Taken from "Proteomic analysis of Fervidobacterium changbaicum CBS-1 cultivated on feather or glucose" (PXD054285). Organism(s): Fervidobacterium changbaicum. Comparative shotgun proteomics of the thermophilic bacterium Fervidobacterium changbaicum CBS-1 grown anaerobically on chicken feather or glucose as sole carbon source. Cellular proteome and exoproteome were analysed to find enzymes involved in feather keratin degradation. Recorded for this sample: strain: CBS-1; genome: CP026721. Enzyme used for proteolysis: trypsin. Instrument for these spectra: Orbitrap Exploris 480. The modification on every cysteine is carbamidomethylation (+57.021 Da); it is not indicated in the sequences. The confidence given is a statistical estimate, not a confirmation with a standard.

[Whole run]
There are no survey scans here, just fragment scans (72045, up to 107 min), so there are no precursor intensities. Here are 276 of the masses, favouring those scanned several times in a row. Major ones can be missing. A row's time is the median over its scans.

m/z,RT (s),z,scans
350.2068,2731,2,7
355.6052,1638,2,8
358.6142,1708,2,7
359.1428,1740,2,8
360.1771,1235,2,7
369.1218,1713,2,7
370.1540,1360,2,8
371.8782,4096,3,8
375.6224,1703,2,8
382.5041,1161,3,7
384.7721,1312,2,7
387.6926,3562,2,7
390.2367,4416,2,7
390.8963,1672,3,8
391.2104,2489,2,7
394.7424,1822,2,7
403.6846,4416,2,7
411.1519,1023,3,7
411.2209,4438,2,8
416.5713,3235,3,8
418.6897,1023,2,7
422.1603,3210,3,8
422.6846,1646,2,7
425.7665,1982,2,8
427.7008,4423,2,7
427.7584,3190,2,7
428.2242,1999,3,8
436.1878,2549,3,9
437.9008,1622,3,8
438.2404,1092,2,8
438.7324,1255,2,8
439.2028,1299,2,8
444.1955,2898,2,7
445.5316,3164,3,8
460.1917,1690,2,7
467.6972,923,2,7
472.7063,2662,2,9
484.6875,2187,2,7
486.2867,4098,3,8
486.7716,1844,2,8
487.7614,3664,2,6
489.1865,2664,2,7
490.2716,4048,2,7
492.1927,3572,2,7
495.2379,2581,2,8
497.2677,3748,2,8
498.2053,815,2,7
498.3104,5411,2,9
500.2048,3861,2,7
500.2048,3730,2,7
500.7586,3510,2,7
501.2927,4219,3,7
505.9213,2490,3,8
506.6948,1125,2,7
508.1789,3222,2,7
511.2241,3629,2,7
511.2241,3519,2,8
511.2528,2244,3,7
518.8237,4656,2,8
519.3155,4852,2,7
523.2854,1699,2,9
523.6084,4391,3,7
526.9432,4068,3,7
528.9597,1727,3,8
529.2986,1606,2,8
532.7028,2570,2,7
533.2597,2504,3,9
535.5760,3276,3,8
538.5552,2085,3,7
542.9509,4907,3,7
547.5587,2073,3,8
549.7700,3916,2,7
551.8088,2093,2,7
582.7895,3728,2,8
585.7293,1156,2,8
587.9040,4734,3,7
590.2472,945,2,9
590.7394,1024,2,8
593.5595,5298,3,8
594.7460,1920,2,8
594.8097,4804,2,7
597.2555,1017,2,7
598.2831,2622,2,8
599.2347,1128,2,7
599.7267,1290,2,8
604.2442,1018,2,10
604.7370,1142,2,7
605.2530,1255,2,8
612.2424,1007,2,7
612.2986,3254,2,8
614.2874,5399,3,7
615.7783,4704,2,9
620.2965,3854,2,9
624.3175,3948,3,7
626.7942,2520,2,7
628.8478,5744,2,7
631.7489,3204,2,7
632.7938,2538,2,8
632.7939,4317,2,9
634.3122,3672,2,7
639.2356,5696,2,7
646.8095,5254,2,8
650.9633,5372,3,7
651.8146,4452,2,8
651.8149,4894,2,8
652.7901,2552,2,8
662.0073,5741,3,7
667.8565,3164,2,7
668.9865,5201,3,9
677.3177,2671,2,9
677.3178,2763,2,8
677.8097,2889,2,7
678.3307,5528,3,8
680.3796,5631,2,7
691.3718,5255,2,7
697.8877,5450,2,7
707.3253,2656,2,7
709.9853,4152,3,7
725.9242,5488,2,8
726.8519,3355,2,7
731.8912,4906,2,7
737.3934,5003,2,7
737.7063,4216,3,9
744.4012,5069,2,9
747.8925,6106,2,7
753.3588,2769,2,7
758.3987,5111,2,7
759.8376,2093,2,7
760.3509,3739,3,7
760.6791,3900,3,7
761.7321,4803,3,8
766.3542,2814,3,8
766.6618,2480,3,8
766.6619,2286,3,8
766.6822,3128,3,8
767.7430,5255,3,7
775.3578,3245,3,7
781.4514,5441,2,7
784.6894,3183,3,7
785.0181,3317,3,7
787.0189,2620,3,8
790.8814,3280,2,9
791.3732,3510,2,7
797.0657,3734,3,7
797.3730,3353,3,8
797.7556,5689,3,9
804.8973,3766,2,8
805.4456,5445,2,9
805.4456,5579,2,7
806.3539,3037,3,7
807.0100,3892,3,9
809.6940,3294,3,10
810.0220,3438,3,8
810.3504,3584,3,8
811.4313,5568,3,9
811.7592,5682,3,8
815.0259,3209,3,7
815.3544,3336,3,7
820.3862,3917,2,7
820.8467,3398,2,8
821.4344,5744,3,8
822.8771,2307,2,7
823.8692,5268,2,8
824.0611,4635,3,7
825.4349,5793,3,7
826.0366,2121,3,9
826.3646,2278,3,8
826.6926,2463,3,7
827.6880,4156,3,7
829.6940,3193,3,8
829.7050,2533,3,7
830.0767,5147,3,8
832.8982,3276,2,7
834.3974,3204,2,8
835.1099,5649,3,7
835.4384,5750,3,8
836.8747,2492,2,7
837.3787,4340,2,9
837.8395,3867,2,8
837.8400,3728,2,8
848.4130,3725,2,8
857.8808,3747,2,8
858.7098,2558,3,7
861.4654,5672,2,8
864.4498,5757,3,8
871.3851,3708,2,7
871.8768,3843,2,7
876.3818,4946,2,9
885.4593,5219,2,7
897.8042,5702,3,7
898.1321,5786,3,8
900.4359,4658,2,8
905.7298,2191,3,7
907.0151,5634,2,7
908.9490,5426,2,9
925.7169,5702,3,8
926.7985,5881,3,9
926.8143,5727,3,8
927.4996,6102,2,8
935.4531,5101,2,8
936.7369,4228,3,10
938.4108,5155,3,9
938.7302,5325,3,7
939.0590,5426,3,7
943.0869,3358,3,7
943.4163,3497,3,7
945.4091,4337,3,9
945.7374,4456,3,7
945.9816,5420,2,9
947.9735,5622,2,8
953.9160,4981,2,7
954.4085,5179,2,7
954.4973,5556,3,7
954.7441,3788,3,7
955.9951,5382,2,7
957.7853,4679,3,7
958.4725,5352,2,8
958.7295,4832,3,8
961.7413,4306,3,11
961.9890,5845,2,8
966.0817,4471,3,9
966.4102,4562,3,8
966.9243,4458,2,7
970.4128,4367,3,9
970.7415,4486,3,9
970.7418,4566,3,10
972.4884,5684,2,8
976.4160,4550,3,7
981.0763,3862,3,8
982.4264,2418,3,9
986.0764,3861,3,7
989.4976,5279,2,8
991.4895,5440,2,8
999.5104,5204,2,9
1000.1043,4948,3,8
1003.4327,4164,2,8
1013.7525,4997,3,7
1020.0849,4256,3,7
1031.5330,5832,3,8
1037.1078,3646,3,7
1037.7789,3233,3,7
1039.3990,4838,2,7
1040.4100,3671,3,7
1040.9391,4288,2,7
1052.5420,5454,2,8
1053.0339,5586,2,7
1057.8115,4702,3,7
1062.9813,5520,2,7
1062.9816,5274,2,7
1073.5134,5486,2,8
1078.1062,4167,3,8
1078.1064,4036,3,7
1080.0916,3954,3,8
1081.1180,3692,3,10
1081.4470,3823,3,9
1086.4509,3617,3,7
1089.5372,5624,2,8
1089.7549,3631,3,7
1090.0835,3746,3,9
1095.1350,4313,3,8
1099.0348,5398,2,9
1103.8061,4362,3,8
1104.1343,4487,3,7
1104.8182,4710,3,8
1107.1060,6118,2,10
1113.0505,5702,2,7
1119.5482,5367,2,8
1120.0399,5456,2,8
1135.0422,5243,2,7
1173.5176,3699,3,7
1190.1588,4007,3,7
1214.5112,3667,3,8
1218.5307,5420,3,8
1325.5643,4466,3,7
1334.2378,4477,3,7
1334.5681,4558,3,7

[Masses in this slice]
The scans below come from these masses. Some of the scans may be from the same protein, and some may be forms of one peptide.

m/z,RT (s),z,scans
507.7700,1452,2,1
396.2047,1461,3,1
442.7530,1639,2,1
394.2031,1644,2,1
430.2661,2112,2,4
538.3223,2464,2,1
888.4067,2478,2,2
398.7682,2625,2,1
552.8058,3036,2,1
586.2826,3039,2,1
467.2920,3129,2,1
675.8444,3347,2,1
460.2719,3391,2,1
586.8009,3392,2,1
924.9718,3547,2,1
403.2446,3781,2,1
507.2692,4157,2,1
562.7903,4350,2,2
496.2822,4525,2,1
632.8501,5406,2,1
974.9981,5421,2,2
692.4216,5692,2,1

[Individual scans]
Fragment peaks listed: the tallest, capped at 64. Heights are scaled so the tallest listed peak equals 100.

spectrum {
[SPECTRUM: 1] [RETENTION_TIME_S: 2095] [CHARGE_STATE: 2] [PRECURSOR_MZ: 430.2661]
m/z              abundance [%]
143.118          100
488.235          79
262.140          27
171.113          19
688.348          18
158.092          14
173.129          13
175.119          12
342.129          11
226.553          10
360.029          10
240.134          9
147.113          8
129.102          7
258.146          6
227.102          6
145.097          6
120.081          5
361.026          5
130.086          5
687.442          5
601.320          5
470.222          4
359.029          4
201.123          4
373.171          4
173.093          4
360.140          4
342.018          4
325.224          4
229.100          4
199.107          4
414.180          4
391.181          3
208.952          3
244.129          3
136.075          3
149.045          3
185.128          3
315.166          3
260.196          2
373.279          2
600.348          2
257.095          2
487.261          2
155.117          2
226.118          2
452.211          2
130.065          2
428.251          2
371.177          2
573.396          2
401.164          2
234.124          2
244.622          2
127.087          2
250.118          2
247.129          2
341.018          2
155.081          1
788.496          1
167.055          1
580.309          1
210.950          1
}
Leading candidate: ATNSILIK
Match confidence: probable
Source protein: Enolase (eno, A0ABX5QSN3)
Peak assignments:
* 147.113 = y1
* 129.102 = y1-18
* 145.097 = a2
* 130.086 = y1-17
* 687.442 = y6
* 470.222 = b5-17
* 173.093 = b2
* 260.196 = y2
* 373.279 = y3
* 573.396 = y5
* 155.081 = b2-18
* 788.496 = y7

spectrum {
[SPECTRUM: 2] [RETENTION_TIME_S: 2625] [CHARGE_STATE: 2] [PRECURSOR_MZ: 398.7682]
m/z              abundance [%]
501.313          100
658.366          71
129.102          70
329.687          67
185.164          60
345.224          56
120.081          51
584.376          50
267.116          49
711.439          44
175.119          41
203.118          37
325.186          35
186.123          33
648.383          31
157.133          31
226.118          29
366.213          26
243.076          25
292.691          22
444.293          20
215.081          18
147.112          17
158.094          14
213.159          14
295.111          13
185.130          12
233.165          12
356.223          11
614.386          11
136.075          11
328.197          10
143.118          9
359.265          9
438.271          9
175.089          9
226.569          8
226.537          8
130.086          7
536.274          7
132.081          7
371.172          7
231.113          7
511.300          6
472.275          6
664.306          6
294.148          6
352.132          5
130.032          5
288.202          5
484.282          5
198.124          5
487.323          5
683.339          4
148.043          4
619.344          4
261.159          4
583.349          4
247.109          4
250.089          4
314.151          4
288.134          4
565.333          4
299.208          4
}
Leading candidate: no confident match
Seems to contain ions of: M[Oxidation]FGVGIR [z=2] - y1 175.119, y2 288.202, b2 295.111, y3 345.224, b3 352.132, y4 444.293, y5 501.313, y6 648.383

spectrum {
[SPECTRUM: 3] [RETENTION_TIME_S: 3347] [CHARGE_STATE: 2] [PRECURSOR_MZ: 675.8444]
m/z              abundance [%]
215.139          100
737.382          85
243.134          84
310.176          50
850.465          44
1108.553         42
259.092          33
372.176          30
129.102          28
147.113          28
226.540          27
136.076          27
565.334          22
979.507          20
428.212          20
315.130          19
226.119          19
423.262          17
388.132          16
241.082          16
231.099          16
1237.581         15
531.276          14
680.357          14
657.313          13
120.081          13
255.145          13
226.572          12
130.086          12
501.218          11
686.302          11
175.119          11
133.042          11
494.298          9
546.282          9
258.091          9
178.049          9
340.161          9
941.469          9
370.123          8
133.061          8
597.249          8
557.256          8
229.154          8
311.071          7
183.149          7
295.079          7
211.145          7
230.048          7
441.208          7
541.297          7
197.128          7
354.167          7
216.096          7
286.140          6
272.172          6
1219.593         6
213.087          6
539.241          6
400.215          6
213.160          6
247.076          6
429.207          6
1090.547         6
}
Leading candidate: IEEELGDAAIYK
Match confidence: confident
Source protein: Enolase (eno, A0ABX5QSN3)
Peak assignments:
* 215.139 = a2
* 737.382 = y7
* 243.134 = b2
* 310.176 = y2
* 850.465 = y8
* 1108.553 = y10
* 259.092 = int. EE
* 372.176 = b3
* 129.102 = y1-18
* 147.113 = y1
* 136.076 = imm Y
* 565.334 = y5
* 979.507 = y9
* 315.130 = int. GDAA
* 423.262 = y3
* 388.132 = int. EEE
* 241.082 = int. EE-18
* 231.099 = int. EE-28
* 680.357 = y6
* 130.086 = y1-17
* 501.218 = b4
* 494.298 = y4
* 370.123 = int. EEE-18
* 354.167 = b3-18
* 286.140 = int. LGD
* 1219.593 = y11-18
* 1090.547 = y10-18

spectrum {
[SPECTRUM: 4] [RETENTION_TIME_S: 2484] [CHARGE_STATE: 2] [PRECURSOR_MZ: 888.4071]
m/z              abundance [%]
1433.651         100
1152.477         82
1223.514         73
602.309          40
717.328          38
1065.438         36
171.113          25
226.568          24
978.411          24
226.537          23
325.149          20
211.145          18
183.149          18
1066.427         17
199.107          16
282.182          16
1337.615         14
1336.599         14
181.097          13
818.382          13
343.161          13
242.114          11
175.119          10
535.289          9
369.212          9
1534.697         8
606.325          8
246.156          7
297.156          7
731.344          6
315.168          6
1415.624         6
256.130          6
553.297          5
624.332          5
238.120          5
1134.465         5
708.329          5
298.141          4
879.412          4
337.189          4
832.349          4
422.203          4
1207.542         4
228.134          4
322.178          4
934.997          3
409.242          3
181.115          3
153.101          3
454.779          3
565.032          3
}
Leading candidate: none found

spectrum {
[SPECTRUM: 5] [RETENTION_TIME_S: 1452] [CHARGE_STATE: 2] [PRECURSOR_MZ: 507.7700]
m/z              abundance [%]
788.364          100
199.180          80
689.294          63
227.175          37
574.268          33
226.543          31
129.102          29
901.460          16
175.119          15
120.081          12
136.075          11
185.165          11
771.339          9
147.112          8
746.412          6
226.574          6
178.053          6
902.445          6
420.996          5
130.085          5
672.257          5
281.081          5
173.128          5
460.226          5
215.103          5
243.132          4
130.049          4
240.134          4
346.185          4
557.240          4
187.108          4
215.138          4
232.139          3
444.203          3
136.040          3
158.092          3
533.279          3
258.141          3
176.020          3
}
Leading candidate: LLVDNNNGR
Match confidence: confident
Source protein: ABC transporter substrate-binding protein (CBS1_00490, A0ABX5QPM8)
Peak assignments:
* 788.364 = y7
* 199.180 = a2
* 689.294 = y6
* 227.175 = b2
* 574.268 = y5
* 175.119 = y1
* 771.339 = y7-17
* 460.226 = y4
* 215.103 = int. VD
* 346.185 = y3
* 557.240 = y5-17
* 187.108 = int. VD-28
* 232.139 = y2
* 158.092 = y1-17

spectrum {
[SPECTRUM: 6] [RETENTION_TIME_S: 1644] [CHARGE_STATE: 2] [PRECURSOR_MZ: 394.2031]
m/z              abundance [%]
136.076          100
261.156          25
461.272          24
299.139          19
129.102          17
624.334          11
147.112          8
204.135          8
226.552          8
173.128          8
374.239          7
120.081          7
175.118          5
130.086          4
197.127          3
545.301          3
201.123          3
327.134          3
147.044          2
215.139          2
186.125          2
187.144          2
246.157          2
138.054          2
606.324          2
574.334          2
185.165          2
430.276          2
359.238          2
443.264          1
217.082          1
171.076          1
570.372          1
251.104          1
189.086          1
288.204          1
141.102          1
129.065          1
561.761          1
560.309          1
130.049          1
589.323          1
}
Leading candidate: YYSIGGK
Match confidence: confident
Source protein: ABC transporter substrate-binding protein (CBS1_00490, A0ABX5QPM8)
Peak assignments:
* 136.076 = imm Y
* 261.156 = y3
* 461.272 = y5
* 299.139 = a2
* 129.102 = y1-18
* 624.334 = y6
* 147.112 = y1
* 204.135 = y2
* 173.128 = int. SI-28
* 374.239 = y4
* 130.086 = y1-17
* 201.123 = int. SI
* 327.134 = b2
* 186.125 = y2-18
* 606.324 = y6-18
* 443.264 = y5-18
* 251.104 = int. YS

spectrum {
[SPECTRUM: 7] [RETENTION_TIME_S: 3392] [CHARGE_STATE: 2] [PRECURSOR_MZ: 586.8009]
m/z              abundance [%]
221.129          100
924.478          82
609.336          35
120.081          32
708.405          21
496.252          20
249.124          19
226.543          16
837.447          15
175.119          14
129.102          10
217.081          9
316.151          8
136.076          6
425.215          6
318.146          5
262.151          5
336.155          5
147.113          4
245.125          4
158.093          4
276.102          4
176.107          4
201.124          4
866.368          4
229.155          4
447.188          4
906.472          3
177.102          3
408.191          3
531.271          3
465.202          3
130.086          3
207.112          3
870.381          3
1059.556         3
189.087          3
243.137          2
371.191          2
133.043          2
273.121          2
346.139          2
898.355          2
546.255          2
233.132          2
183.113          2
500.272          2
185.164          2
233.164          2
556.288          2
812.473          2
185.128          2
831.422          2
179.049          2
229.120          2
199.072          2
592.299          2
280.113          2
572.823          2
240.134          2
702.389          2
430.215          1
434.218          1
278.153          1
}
Leading candidate: TFSEVIAYSR
Match confidence: confident
Source protein: ABC transporter substrate-binding protein (CBS1_00490, A0ABX5QPM8)
Peak assignments:
* 221.129 = a2
* 924.478 = y8
* 609.336 = y5
* 120.081 = imm F
* 708.405 = y6
* 496.252 = y4
* 249.124 = b2
* 837.447 = y7
* 175.119 = y1
* 217.081 = int. SE
* 316.151 = int. SEV
* 136.076 = imm Y
* 425.215 = y3
* 318.146 = b3-18
* 262.151 = y2
* 336.155 = b3
* 245.125 = y2-17
* 158.093 = y1-17
* 201.124 = int. EV-28
* 447.188 = b4-18
* 906.472 = y8-18
* 408.191 = y3-17
* 465.202 = b4
* 189.087 = int. SE-28
* 546.255 = b5-18
* 185.128 = int. IA
* 229.120 = int. EV
* 199.072 = int. SE-18

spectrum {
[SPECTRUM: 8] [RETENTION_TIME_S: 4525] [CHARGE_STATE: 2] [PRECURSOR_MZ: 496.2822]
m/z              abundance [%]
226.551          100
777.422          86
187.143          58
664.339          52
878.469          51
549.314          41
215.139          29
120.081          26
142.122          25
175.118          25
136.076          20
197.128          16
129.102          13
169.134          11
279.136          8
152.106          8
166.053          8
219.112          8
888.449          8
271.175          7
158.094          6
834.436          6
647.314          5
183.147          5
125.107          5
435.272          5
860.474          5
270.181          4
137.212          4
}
Leading candidate: LTLDNFIR
Match confidence: confident
Source protein: Carbohydrate ABC transporter permease (CBS1_00560, A0ABX5QVC6)
Peak assignments:
* 777.422 = y6
* 187.143 = a2
* 664.339 = y5
* 878.469 = y7
* 549.314 = y4
* 215.139 = b2
* 120.081 = imm F
* 175.118 = y1
* 197.128 = b2-18
* 271.175 = y2-17
* 158.094 = y1-17
* 647.314 = y5-17
* 435.272 = y3

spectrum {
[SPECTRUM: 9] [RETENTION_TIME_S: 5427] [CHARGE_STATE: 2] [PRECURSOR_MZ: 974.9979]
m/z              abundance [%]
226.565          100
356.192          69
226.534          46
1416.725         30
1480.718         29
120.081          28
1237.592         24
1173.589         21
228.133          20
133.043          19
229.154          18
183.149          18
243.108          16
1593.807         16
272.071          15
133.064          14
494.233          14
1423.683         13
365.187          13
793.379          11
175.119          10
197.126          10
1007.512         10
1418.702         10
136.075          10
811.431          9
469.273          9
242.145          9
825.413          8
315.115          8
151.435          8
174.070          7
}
Leading candidate: LNQIGSVTETLDAIEM[Oxidation]AK
Match confidence: confident
Source protein: Enolase (eno, A0ABX5QSN3)
Peak assignments:
* 356.192 = b3
* 1416.725 = y14-64
* 1480.718 = y14
* 1237.592 = y11
* 228.133 = b2
* 1593.807 = y15
* 494.233 = y4
* 1423.683 = y13
* 365.187 = y3
* 793.379 = y7
* 1007.512 = y9
* 469.273 = b4

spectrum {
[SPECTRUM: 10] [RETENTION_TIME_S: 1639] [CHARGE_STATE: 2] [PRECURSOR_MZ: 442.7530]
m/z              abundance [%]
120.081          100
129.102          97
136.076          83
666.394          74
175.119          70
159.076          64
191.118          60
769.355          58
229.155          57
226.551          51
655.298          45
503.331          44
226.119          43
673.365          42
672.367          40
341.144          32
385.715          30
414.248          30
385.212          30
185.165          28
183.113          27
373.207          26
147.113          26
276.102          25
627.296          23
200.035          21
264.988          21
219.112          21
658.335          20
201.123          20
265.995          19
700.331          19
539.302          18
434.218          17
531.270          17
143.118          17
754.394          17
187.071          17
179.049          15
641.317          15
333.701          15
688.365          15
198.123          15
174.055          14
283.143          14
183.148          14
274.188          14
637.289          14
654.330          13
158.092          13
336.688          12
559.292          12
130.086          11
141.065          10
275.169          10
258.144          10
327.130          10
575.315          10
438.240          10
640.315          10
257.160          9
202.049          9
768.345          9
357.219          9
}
Leading candidate: AFYSIKR
Match confidence: likely
Source protein: Enolase (eno, A0ABX5QSN3), if the peptide is right
Peak assignments:
* 120.081 = imm F
* 136.076 = imm Y
* 666.394 = y5
* 175.119 = y1
* 191.118 = a2
* 503.331 = y4
* 219.112 = b2
* 333.701 = y5(2+)
* 158.092 = y1-17

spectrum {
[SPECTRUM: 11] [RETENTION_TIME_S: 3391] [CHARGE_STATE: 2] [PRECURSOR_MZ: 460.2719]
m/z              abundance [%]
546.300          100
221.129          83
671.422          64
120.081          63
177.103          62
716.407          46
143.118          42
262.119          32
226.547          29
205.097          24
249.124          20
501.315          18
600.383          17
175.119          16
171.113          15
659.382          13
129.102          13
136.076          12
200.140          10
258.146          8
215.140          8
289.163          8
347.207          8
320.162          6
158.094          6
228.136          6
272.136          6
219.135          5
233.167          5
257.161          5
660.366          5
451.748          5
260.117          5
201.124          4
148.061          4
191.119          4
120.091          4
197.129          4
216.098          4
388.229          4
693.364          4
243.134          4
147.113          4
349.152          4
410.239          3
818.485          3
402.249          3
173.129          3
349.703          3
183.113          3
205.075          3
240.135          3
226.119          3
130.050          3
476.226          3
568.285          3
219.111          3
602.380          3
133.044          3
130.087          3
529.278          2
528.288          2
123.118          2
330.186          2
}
Leading candidate: TFAVINVR
Match confidence: confident
Source protein: Alanine racemase (alr, A0ABX5QS59)
Peak assignments:
* 221.129 = a2
* 671.422 = y6
* 120.081 = imm F
* 249.124 = b2
* 501.315 = y4
* 600.383 = y5
* 175.119 = y1
* 320.162 = b3
* 158.094 = y1-17
* 257.161 = y2-17
* 388.229 = y3
* 818.485 = y7

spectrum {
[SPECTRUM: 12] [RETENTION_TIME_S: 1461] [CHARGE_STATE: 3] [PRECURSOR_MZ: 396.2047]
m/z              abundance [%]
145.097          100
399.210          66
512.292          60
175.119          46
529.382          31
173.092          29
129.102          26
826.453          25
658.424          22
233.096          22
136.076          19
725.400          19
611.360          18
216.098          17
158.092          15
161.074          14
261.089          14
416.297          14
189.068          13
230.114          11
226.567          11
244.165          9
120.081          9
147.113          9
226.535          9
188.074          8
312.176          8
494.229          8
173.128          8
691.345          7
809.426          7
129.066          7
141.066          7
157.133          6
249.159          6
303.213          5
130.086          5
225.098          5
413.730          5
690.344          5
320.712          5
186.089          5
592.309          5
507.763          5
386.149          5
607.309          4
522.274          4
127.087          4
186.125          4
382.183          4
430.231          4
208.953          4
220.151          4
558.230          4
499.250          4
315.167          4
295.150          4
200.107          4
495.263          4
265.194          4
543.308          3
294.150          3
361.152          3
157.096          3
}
Leading candidate: TAGMTNVISHR
Match confidence: confident
Source protein: Enolase (eno, A0ABX5QSN3)
Peak assignments:
* 145.097 = a2
* 399.210 = y3
* 512.292 = y4
* 175.119 = y1
* 173.092 = b2
* 826.453 = y7
* 233.096 = int. MT
* 725.400 = y6
* 611.360 = y5
* 216.098 = int. TN
* 158.092 = y1-17
* 161.074 = int. GM-28
* 189.068 = int. GM
* 230.114 = b3
* 312.176 = y2
* 809.426 = y7-17
* 129.066 = int. AG
* 225.098 = int. SH
* 413.730 = y7(2+)
* 507.763 = y9(2+)
* 382.183 = y3-17
* 558.230 = b6-18
* 499.250 = y9-17(2+)
* 315.167 = int. TNV
* 295.150 = y2-17
* 200.107 = y3(2+)
* 495.263 = y4-17
* 361.152 = b4

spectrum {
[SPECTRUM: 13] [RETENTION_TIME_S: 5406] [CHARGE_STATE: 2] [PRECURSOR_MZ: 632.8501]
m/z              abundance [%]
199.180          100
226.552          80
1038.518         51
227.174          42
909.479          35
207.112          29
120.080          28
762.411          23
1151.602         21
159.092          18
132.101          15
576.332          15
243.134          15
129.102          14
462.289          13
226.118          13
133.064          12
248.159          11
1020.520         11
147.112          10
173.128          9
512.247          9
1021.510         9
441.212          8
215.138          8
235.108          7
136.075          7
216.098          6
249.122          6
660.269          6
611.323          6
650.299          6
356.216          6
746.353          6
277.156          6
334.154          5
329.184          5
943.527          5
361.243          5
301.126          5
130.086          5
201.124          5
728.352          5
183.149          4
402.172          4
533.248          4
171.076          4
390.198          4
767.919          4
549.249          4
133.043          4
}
Leading candidate: ILEFWNTLTK
Match confidence: confident
Source protein: ABC transporter substrate-binding protein (CBS1_00490, A0ABX5QPM8)
Peak assignments:
* 199.180 = a2
* 1038.518 = y8
* 227.174 = b2
* 909.479 = y7
* 120.080 = imm F
* 762.411 = y6
* 1151.602 = y9
* 159.092 = imm W
* 576.332 = y5
* 243.134 = int. LE
* 129.102 = y1-18
* 462.289 = y4
* 248.159 = y2
* 147.112 = y1
* 215.138 = int. TL
* 216.098 = int. NT
* 356.216 = b3
* 334.154 = int. FW
* 361.243 = y3
* 301.126 = int. WN
* 130.086 = y1-17
* 402.172 = int. WNT
* 390.198 = int. LEF

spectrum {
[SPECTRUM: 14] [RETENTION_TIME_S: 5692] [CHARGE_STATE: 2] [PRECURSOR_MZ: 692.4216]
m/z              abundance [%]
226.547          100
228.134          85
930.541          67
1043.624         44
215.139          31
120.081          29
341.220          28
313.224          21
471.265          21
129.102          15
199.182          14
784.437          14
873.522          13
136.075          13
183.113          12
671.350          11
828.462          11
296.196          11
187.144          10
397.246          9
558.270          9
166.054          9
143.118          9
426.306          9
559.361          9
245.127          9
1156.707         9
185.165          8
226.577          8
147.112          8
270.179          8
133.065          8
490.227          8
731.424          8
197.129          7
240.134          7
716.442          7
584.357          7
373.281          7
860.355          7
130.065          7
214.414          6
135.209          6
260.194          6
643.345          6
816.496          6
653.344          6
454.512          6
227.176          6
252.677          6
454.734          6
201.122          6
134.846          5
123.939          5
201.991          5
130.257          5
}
Leading candidate: AGVIIGGGSLWLIK
Match confidence: confident
Source protein: ABC transporter substrate-binding protein (CBS1_00490, A0ABX5QPM8)
Peak assignments:
* 228.134 = b3
* 930.541 = y9
* 1043.624 = y10
* 341.220 = b4
* 313.224 = a4
* 129.102 = y1-18
* 873.522 = y8
* 559.361 = y4
* 1156.707 = y11
* 147.112 = y1
* 270.179 = int. GVI
* 373.281 = y3
* 260.194 = y2
* 816.496 = y7

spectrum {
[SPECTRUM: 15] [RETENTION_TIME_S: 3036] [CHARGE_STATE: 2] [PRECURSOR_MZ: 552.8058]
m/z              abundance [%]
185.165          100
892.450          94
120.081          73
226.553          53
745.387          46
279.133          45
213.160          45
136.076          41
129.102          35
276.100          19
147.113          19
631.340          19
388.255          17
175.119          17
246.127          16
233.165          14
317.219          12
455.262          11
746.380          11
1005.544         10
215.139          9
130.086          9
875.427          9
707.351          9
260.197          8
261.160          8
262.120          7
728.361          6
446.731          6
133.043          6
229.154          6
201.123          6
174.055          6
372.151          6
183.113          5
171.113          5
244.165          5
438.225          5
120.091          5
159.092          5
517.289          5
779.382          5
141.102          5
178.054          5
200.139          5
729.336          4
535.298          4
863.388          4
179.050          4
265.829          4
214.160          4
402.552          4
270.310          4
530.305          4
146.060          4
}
Leading candidate: VLFNNEAGLK
Match confidence: confident
Source protein: ABC transporter substrate-binding protein (CBS1_00490, A0ABX5QPM8)
Peak assignments:
* 185.165 = a2
* 892.450 = y8
* 120.081 = imm F
* 745.387 = y7
* 213.160 = b2
* 129.102 = y1-18
* 147.113 = y1
* 631.340 = y6
* 388.255 = y4
* 233.165 = int. LF-28
* 317.219 = y3
* 1005.544 = y9
* 130.086 = y1-17
* 875.427 = y8-17
* 260.197 = y2
* 261.160 = int. LF
* 262.120 = int. FN
* 728.361 = y7-17
* 446.731 = y8(2+)
* 372.151 = int. NEAG
* 171.113 = int. GL

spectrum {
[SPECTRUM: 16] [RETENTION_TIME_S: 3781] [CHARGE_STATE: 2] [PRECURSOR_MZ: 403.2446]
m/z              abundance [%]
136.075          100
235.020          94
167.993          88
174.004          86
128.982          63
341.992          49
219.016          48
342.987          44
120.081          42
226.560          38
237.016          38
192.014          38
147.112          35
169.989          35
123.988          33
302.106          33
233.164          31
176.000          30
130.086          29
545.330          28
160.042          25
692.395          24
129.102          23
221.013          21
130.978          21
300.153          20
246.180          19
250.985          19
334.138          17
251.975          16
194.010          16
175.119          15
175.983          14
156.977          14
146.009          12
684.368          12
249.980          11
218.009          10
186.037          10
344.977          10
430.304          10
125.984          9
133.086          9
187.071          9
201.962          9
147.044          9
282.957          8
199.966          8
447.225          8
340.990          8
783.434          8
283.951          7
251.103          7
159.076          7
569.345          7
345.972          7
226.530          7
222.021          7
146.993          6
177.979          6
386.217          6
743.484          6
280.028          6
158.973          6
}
Leading candidate: LFDALVK
Match confidence: confident
Source protein: dITP/XTP pyrophosphatase (rdgB, A0ABX5QTD8)
Peak assignments:
* 120.081 = imm F
* 147.112 = y1
* 233.164 = a2
* 130.086 = y1-17
* 545.330 = y5
* 692.395 = y6
* 129.102 = y1-18
* 246.180 = y2
* 430.304 = y4
* 447.225 = b4

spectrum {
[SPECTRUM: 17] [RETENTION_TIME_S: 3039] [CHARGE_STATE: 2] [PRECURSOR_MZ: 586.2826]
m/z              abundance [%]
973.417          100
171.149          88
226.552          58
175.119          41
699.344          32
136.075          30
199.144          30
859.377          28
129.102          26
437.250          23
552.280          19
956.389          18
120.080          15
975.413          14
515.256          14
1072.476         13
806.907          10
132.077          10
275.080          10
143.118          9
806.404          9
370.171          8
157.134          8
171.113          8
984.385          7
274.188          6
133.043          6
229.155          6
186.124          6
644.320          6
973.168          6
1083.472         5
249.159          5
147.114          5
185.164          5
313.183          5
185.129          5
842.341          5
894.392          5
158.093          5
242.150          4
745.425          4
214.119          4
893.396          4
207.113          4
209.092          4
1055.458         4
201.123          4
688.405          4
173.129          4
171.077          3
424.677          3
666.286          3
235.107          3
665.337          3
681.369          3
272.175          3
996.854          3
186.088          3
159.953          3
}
Leading candidate: VVNCFDYVR
Match confidence: confident
Source protein: Alanine racemase (alr, A0ABX5QS59)
Peak assignments:
* 973.417 = y7
* 171.149 = a2
* 175.119 = y1
* 699.344 = y5
* 136.075 = imm Y
* 199.144 = b2
* 859.377 = y6
* 437.250 = y3
* 552.280 = y4
* 956.389 = y7-17
* 120.080 = imm F
* 1072.476 = y8
* 275.080 = int. NC
* 274.188 = y2
* 133.043 = imm C(cam)
* 186.124 = int. VN-28
* 313.183 = b3
* 842.341 = y6-17
* 158.093 = y1-17
* 214.119 = int. VN
* 1055.458 = y8-17

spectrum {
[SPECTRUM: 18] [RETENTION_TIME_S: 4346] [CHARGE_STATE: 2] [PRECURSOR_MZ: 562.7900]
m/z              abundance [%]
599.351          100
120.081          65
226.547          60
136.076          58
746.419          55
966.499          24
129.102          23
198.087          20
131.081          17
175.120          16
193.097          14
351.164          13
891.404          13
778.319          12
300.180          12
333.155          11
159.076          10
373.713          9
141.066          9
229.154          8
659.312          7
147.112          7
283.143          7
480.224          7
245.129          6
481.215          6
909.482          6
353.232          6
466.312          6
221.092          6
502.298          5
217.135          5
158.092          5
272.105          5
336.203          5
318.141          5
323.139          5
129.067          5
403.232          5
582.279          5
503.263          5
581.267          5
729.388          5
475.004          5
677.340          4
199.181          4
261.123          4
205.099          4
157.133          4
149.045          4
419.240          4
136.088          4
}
Leading candidate: GTGYFPVRLD
Match confidence: confident
Source protein: ABC transporter substrate-binding protein (CBS1_00490, A0ABX5QPM8)
Peak assignments:
* 599.351 = y5
* 120.081 = imm F
* 136.076 = imm Y
* 746.419 = y6
* 966.499 = y8
* 198.087 = b3-18
* 131.081 = a2
* 193.097 = int. GY-28
* 300.180 = y5(2+)
* 159.076 = b2
* 373.713 = y6(2+)
* 141.066 = b2-18
* 245.129 = int. FP
* 909.482 = y7
* 353.232 = int. PVR
* 466.312 = int. PVRL
* 221.092 = int. GY
* 502.298 = y4
* 217.135 = int. FP-28
* 403.232 = y3
* 729.388 = y6-17

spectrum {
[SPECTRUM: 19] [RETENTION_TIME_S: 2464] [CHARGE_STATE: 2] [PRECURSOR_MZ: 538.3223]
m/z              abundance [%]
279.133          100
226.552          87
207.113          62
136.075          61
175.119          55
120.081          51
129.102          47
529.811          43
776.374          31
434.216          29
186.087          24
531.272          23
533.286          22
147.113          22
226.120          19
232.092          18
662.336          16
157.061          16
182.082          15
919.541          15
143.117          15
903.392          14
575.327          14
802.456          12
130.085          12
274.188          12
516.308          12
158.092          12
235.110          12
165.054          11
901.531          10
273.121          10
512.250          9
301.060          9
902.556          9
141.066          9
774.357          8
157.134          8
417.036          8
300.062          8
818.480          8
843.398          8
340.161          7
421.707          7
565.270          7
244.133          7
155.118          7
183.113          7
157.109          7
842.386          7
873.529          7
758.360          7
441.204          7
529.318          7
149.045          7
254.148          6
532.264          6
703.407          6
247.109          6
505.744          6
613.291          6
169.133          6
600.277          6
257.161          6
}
Leading candidate: RTFAVINVR
Match confidence: confident
Source protein: Alanine racemase (alr, A0ABX5QS59)
Peak assignments:
* 175.119 = y1
* 120.081 = imm F
* 529.811 = prec-17(2+)
* 919.541 = y8
* 575.327 = b5
* 802.456 = b7
* 274.188 = y2
* 158.092 = y1-17
* 901.531 = b8
* 818.480 = y7
* 157.109 = y1-18
* 873.529 = a8
* 529.318 = prec-18(2+)
* 257.161 = y2-17

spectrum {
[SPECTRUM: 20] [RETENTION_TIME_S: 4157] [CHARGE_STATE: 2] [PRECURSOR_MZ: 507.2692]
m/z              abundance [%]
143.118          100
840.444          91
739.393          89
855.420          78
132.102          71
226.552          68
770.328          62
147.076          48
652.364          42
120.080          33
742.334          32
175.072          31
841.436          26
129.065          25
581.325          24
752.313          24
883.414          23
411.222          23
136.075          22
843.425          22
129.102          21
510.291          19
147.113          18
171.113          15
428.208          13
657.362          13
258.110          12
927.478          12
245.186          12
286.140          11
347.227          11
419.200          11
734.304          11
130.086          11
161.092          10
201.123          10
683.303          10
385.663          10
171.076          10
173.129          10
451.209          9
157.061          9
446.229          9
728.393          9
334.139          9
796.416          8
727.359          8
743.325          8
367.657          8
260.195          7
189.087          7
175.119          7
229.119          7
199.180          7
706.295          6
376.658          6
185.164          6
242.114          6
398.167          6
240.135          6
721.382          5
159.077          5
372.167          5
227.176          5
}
Leading candidate: GLDAFYSIK
Match confidence: confident
Source protein: Enolase (eno, A0ABX5QSN3)
Peak assignments:
* 143.118 = a2
* 120.080 = imm F
* 136.075 = imm Y
* 843.425 = y7
* 129.102 = y1-18
* 510.291 = y4
* 147.113 = y1
* 171.113 = b2
* 657.362 = y5
* 286.140 = b3
* 347.227 = y3
* 130.086 = y1-17
* 728.393 = y6
* 334.139 = int. DAF
* 260.195 = y2

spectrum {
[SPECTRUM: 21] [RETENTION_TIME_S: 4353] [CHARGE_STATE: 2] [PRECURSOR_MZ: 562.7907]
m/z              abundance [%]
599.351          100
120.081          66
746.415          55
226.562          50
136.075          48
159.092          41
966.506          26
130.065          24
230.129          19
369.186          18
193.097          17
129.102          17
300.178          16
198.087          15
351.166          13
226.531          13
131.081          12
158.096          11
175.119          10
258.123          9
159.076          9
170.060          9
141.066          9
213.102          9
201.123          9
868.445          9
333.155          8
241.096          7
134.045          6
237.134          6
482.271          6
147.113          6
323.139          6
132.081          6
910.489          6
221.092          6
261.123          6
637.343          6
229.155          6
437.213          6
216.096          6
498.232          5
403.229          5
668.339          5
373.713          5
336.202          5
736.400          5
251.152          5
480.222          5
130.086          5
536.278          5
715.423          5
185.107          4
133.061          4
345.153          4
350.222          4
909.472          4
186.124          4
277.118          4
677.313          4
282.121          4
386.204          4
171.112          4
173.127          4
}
The same precursor as scan 18 and at about the same time. Shared peaks include scan 18's b2, y3, y5, y5(2+), y6, y6(2+), y7 and y8.
Leading candidate: GTGYFPVRLD
Match confidence: confident
Source protein: ABC transporter substrate-binding protein (CBS1_00490, A0ABX5QPM8)
Peak assignments:
* 599.351 = y5
* 120.081 = imm F
* 746.415 = y6
* 136.075 = imm Y
* 966.506 = y8
* 193.097 = int. GY-28
* 300.178 = y5(2+)
* 198.087 = b3-18
* 131.081 = a2
* 159.076 = b2
* 141.066 = b2-18
* 134.045 = y1
* 221.092 = int. GY
* 216.096 = b3
* 403.229 = y3
* 373.713 = y6(2+)
* 909.472 = y7
* 386.204 = y3-17

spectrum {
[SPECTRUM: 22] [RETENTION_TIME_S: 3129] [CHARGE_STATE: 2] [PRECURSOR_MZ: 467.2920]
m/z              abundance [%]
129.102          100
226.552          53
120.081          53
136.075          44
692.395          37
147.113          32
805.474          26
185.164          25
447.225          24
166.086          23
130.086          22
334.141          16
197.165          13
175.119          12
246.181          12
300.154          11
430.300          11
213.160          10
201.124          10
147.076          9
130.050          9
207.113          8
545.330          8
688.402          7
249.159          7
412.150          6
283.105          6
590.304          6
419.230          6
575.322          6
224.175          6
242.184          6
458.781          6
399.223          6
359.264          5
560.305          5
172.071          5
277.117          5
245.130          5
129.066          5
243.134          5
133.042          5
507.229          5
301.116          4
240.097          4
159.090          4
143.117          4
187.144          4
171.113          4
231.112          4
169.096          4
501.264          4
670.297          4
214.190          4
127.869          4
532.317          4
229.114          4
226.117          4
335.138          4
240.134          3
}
Relative to scan 16, the neutral mass is about 128.09 Da heavier. Shared peaks include that scan's y1, y2, y4, y5 and y6. Moved by the same mass: that scan's b4 to 575.322 (b5 here).
Leading candidate: KLFDALVK
Match confidence: confident
Source protein: dITP/XTP pyrophosphatase (rdgB, A0ABX5QTD8)
Peak assignments:
* 129.102 = y1-18
* 120.081 = imm F
* 692.395 = y6
* 147.113 = y1
* 805.474 = y7
* 447.225 = int. LFDA
* 130.086 = y1-17
* 334.141 = int. FDA
* 246.181 = y2
* 300.154 = int. DAL
* 430.300 = y4
* 545.330 = y5
* 688.402 = b6
* 575.322 = b5
* 224.175 = b2-18
* 242.184 = b2
* 458.781 = prec-17(2+)
* 399.223 = int. DALV
* 359.264 = y3
* 214.190 = a2

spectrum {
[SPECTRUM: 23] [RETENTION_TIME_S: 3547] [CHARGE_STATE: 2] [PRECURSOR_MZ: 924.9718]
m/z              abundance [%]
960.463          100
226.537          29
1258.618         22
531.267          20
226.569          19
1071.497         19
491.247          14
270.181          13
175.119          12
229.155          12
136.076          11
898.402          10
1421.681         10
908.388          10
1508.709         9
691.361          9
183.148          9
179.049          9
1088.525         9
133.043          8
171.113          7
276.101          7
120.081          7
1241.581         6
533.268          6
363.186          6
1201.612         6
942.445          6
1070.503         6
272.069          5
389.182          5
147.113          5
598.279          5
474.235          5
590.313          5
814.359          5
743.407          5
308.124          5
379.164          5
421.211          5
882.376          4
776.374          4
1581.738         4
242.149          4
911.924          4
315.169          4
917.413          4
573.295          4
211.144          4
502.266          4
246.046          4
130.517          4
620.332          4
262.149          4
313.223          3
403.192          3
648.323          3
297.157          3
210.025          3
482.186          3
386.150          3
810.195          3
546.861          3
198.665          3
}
Leading candidate: VGIASYGLQPGDTVQSEK
Match confidence: confident
Source protein: Alanine racemase (alr, A0ABX5QS59)
Peak assignments:
* 960.463 = y9
* 1258.618 = y12
* 1071.497 = y10-17
* 491.247 = y4
* 270.181 = b3
* 136.076 = imm Y
* 1421.681 = y13
* 1508.709 = y14
* 691.361 = y6
* 1088.525 = y10
* 171.113 = int. GI
* 1241.581 = y12-17
* 363.186 = y3
* 1201.612 = y11
* 942.445 = y9-18
* 1070.503 = y10-18
* 147.113 = y1
* 598.279 = int. PGDTVQ
* 590.313 = y5
* 743.407 = b8-18
* 308.124 = int. SYG
* 379.164 = int. ASYG
* 242.149 = int. LQ
* 315.169 = int. VQS
* 573.295 = b6-18
* 648.323 = b7
* 297.157 = int. VQS-18

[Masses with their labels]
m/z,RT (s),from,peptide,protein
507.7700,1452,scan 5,LLVDNNNGR,ABC transporter substrate-binding protein (A0ABX5QPM8)
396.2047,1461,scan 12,TAGMTNVISHR,eno
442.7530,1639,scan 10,AFYSIKR (uncertain),"eno, if the peptide is right"
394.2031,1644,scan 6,YYSIGGK,ABC transporter substrate-binding protein (A0ABX5QPM8)
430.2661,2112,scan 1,ATNSILIK,eno
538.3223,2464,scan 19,RTFAVINVR,alr
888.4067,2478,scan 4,unlabelled,-
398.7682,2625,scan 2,unlabelled,-
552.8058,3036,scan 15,VLFNNEAGLK,ABC transporter substrate-binding protein (A0ABX5QPM8)
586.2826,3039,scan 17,VVNCFDYVR,alr
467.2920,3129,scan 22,KLFDALVK,rdgB
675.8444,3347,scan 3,IEEELGDAAIYK,eno
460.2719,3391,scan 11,TFAVINVR,alr
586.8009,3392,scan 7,TFSEVIAYSR,ABC transporter substrate-binding protein (A0ABX5QPM8)
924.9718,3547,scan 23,VGIASYGLQPGDTVQSEK,alr
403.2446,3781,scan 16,LFDALVK,rdgB
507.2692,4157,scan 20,GLDAFYSIK,eno
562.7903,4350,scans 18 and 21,GTGYFPVRLD,ABC transporter substrate-binding protein (A0ABX5QPM8)
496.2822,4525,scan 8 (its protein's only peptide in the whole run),LTLDNFIR,Carbohydrate ABC transporter permease (A0ABX5QVC6) (rests on one peptide)
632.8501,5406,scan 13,ILEFWNTLTK,ABC transporter substrate-binding protein (A0ABX5QPM8)
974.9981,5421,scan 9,LNQIGSVTETLDAIEM[Oxidation]AK,eno
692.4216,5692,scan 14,AGVIIGGGSLWLIK,ABC transporter substrate-binding protein (A0ABX5QPM8)

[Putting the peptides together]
- Scans 1, 3, 9, 12 and 20: 5 peptides of Enolase (eno, A0ABX5QSN3). These scans cover residues 333-369 and 410-430 of its 431 residues. Scan 10 may belong here too.
- Scans 5, 6, 7, 13, 14, 15, 18 and 21: 7 peptides of ABC transporter substrate-binding protein (CBS1_00490, A0ABX5QPM8). These scans cover residues 121-127, 160-169, 204-212, 219-238, 300-313 and 342-351 of its 432 residues.
- Scans 11, 17, 19 and 23: 4 peptides of Alanine racemase (alr, A0ABX5QS59). These scans cover residues 7-15 and 204-230 of its 366 residues.
- Scans 16 and 22: 2 peptides of dITP/XTP pyrophosphatase (rdgB, A0ABX5QTD8). These scans cover residues 194-201 of its 207 residues.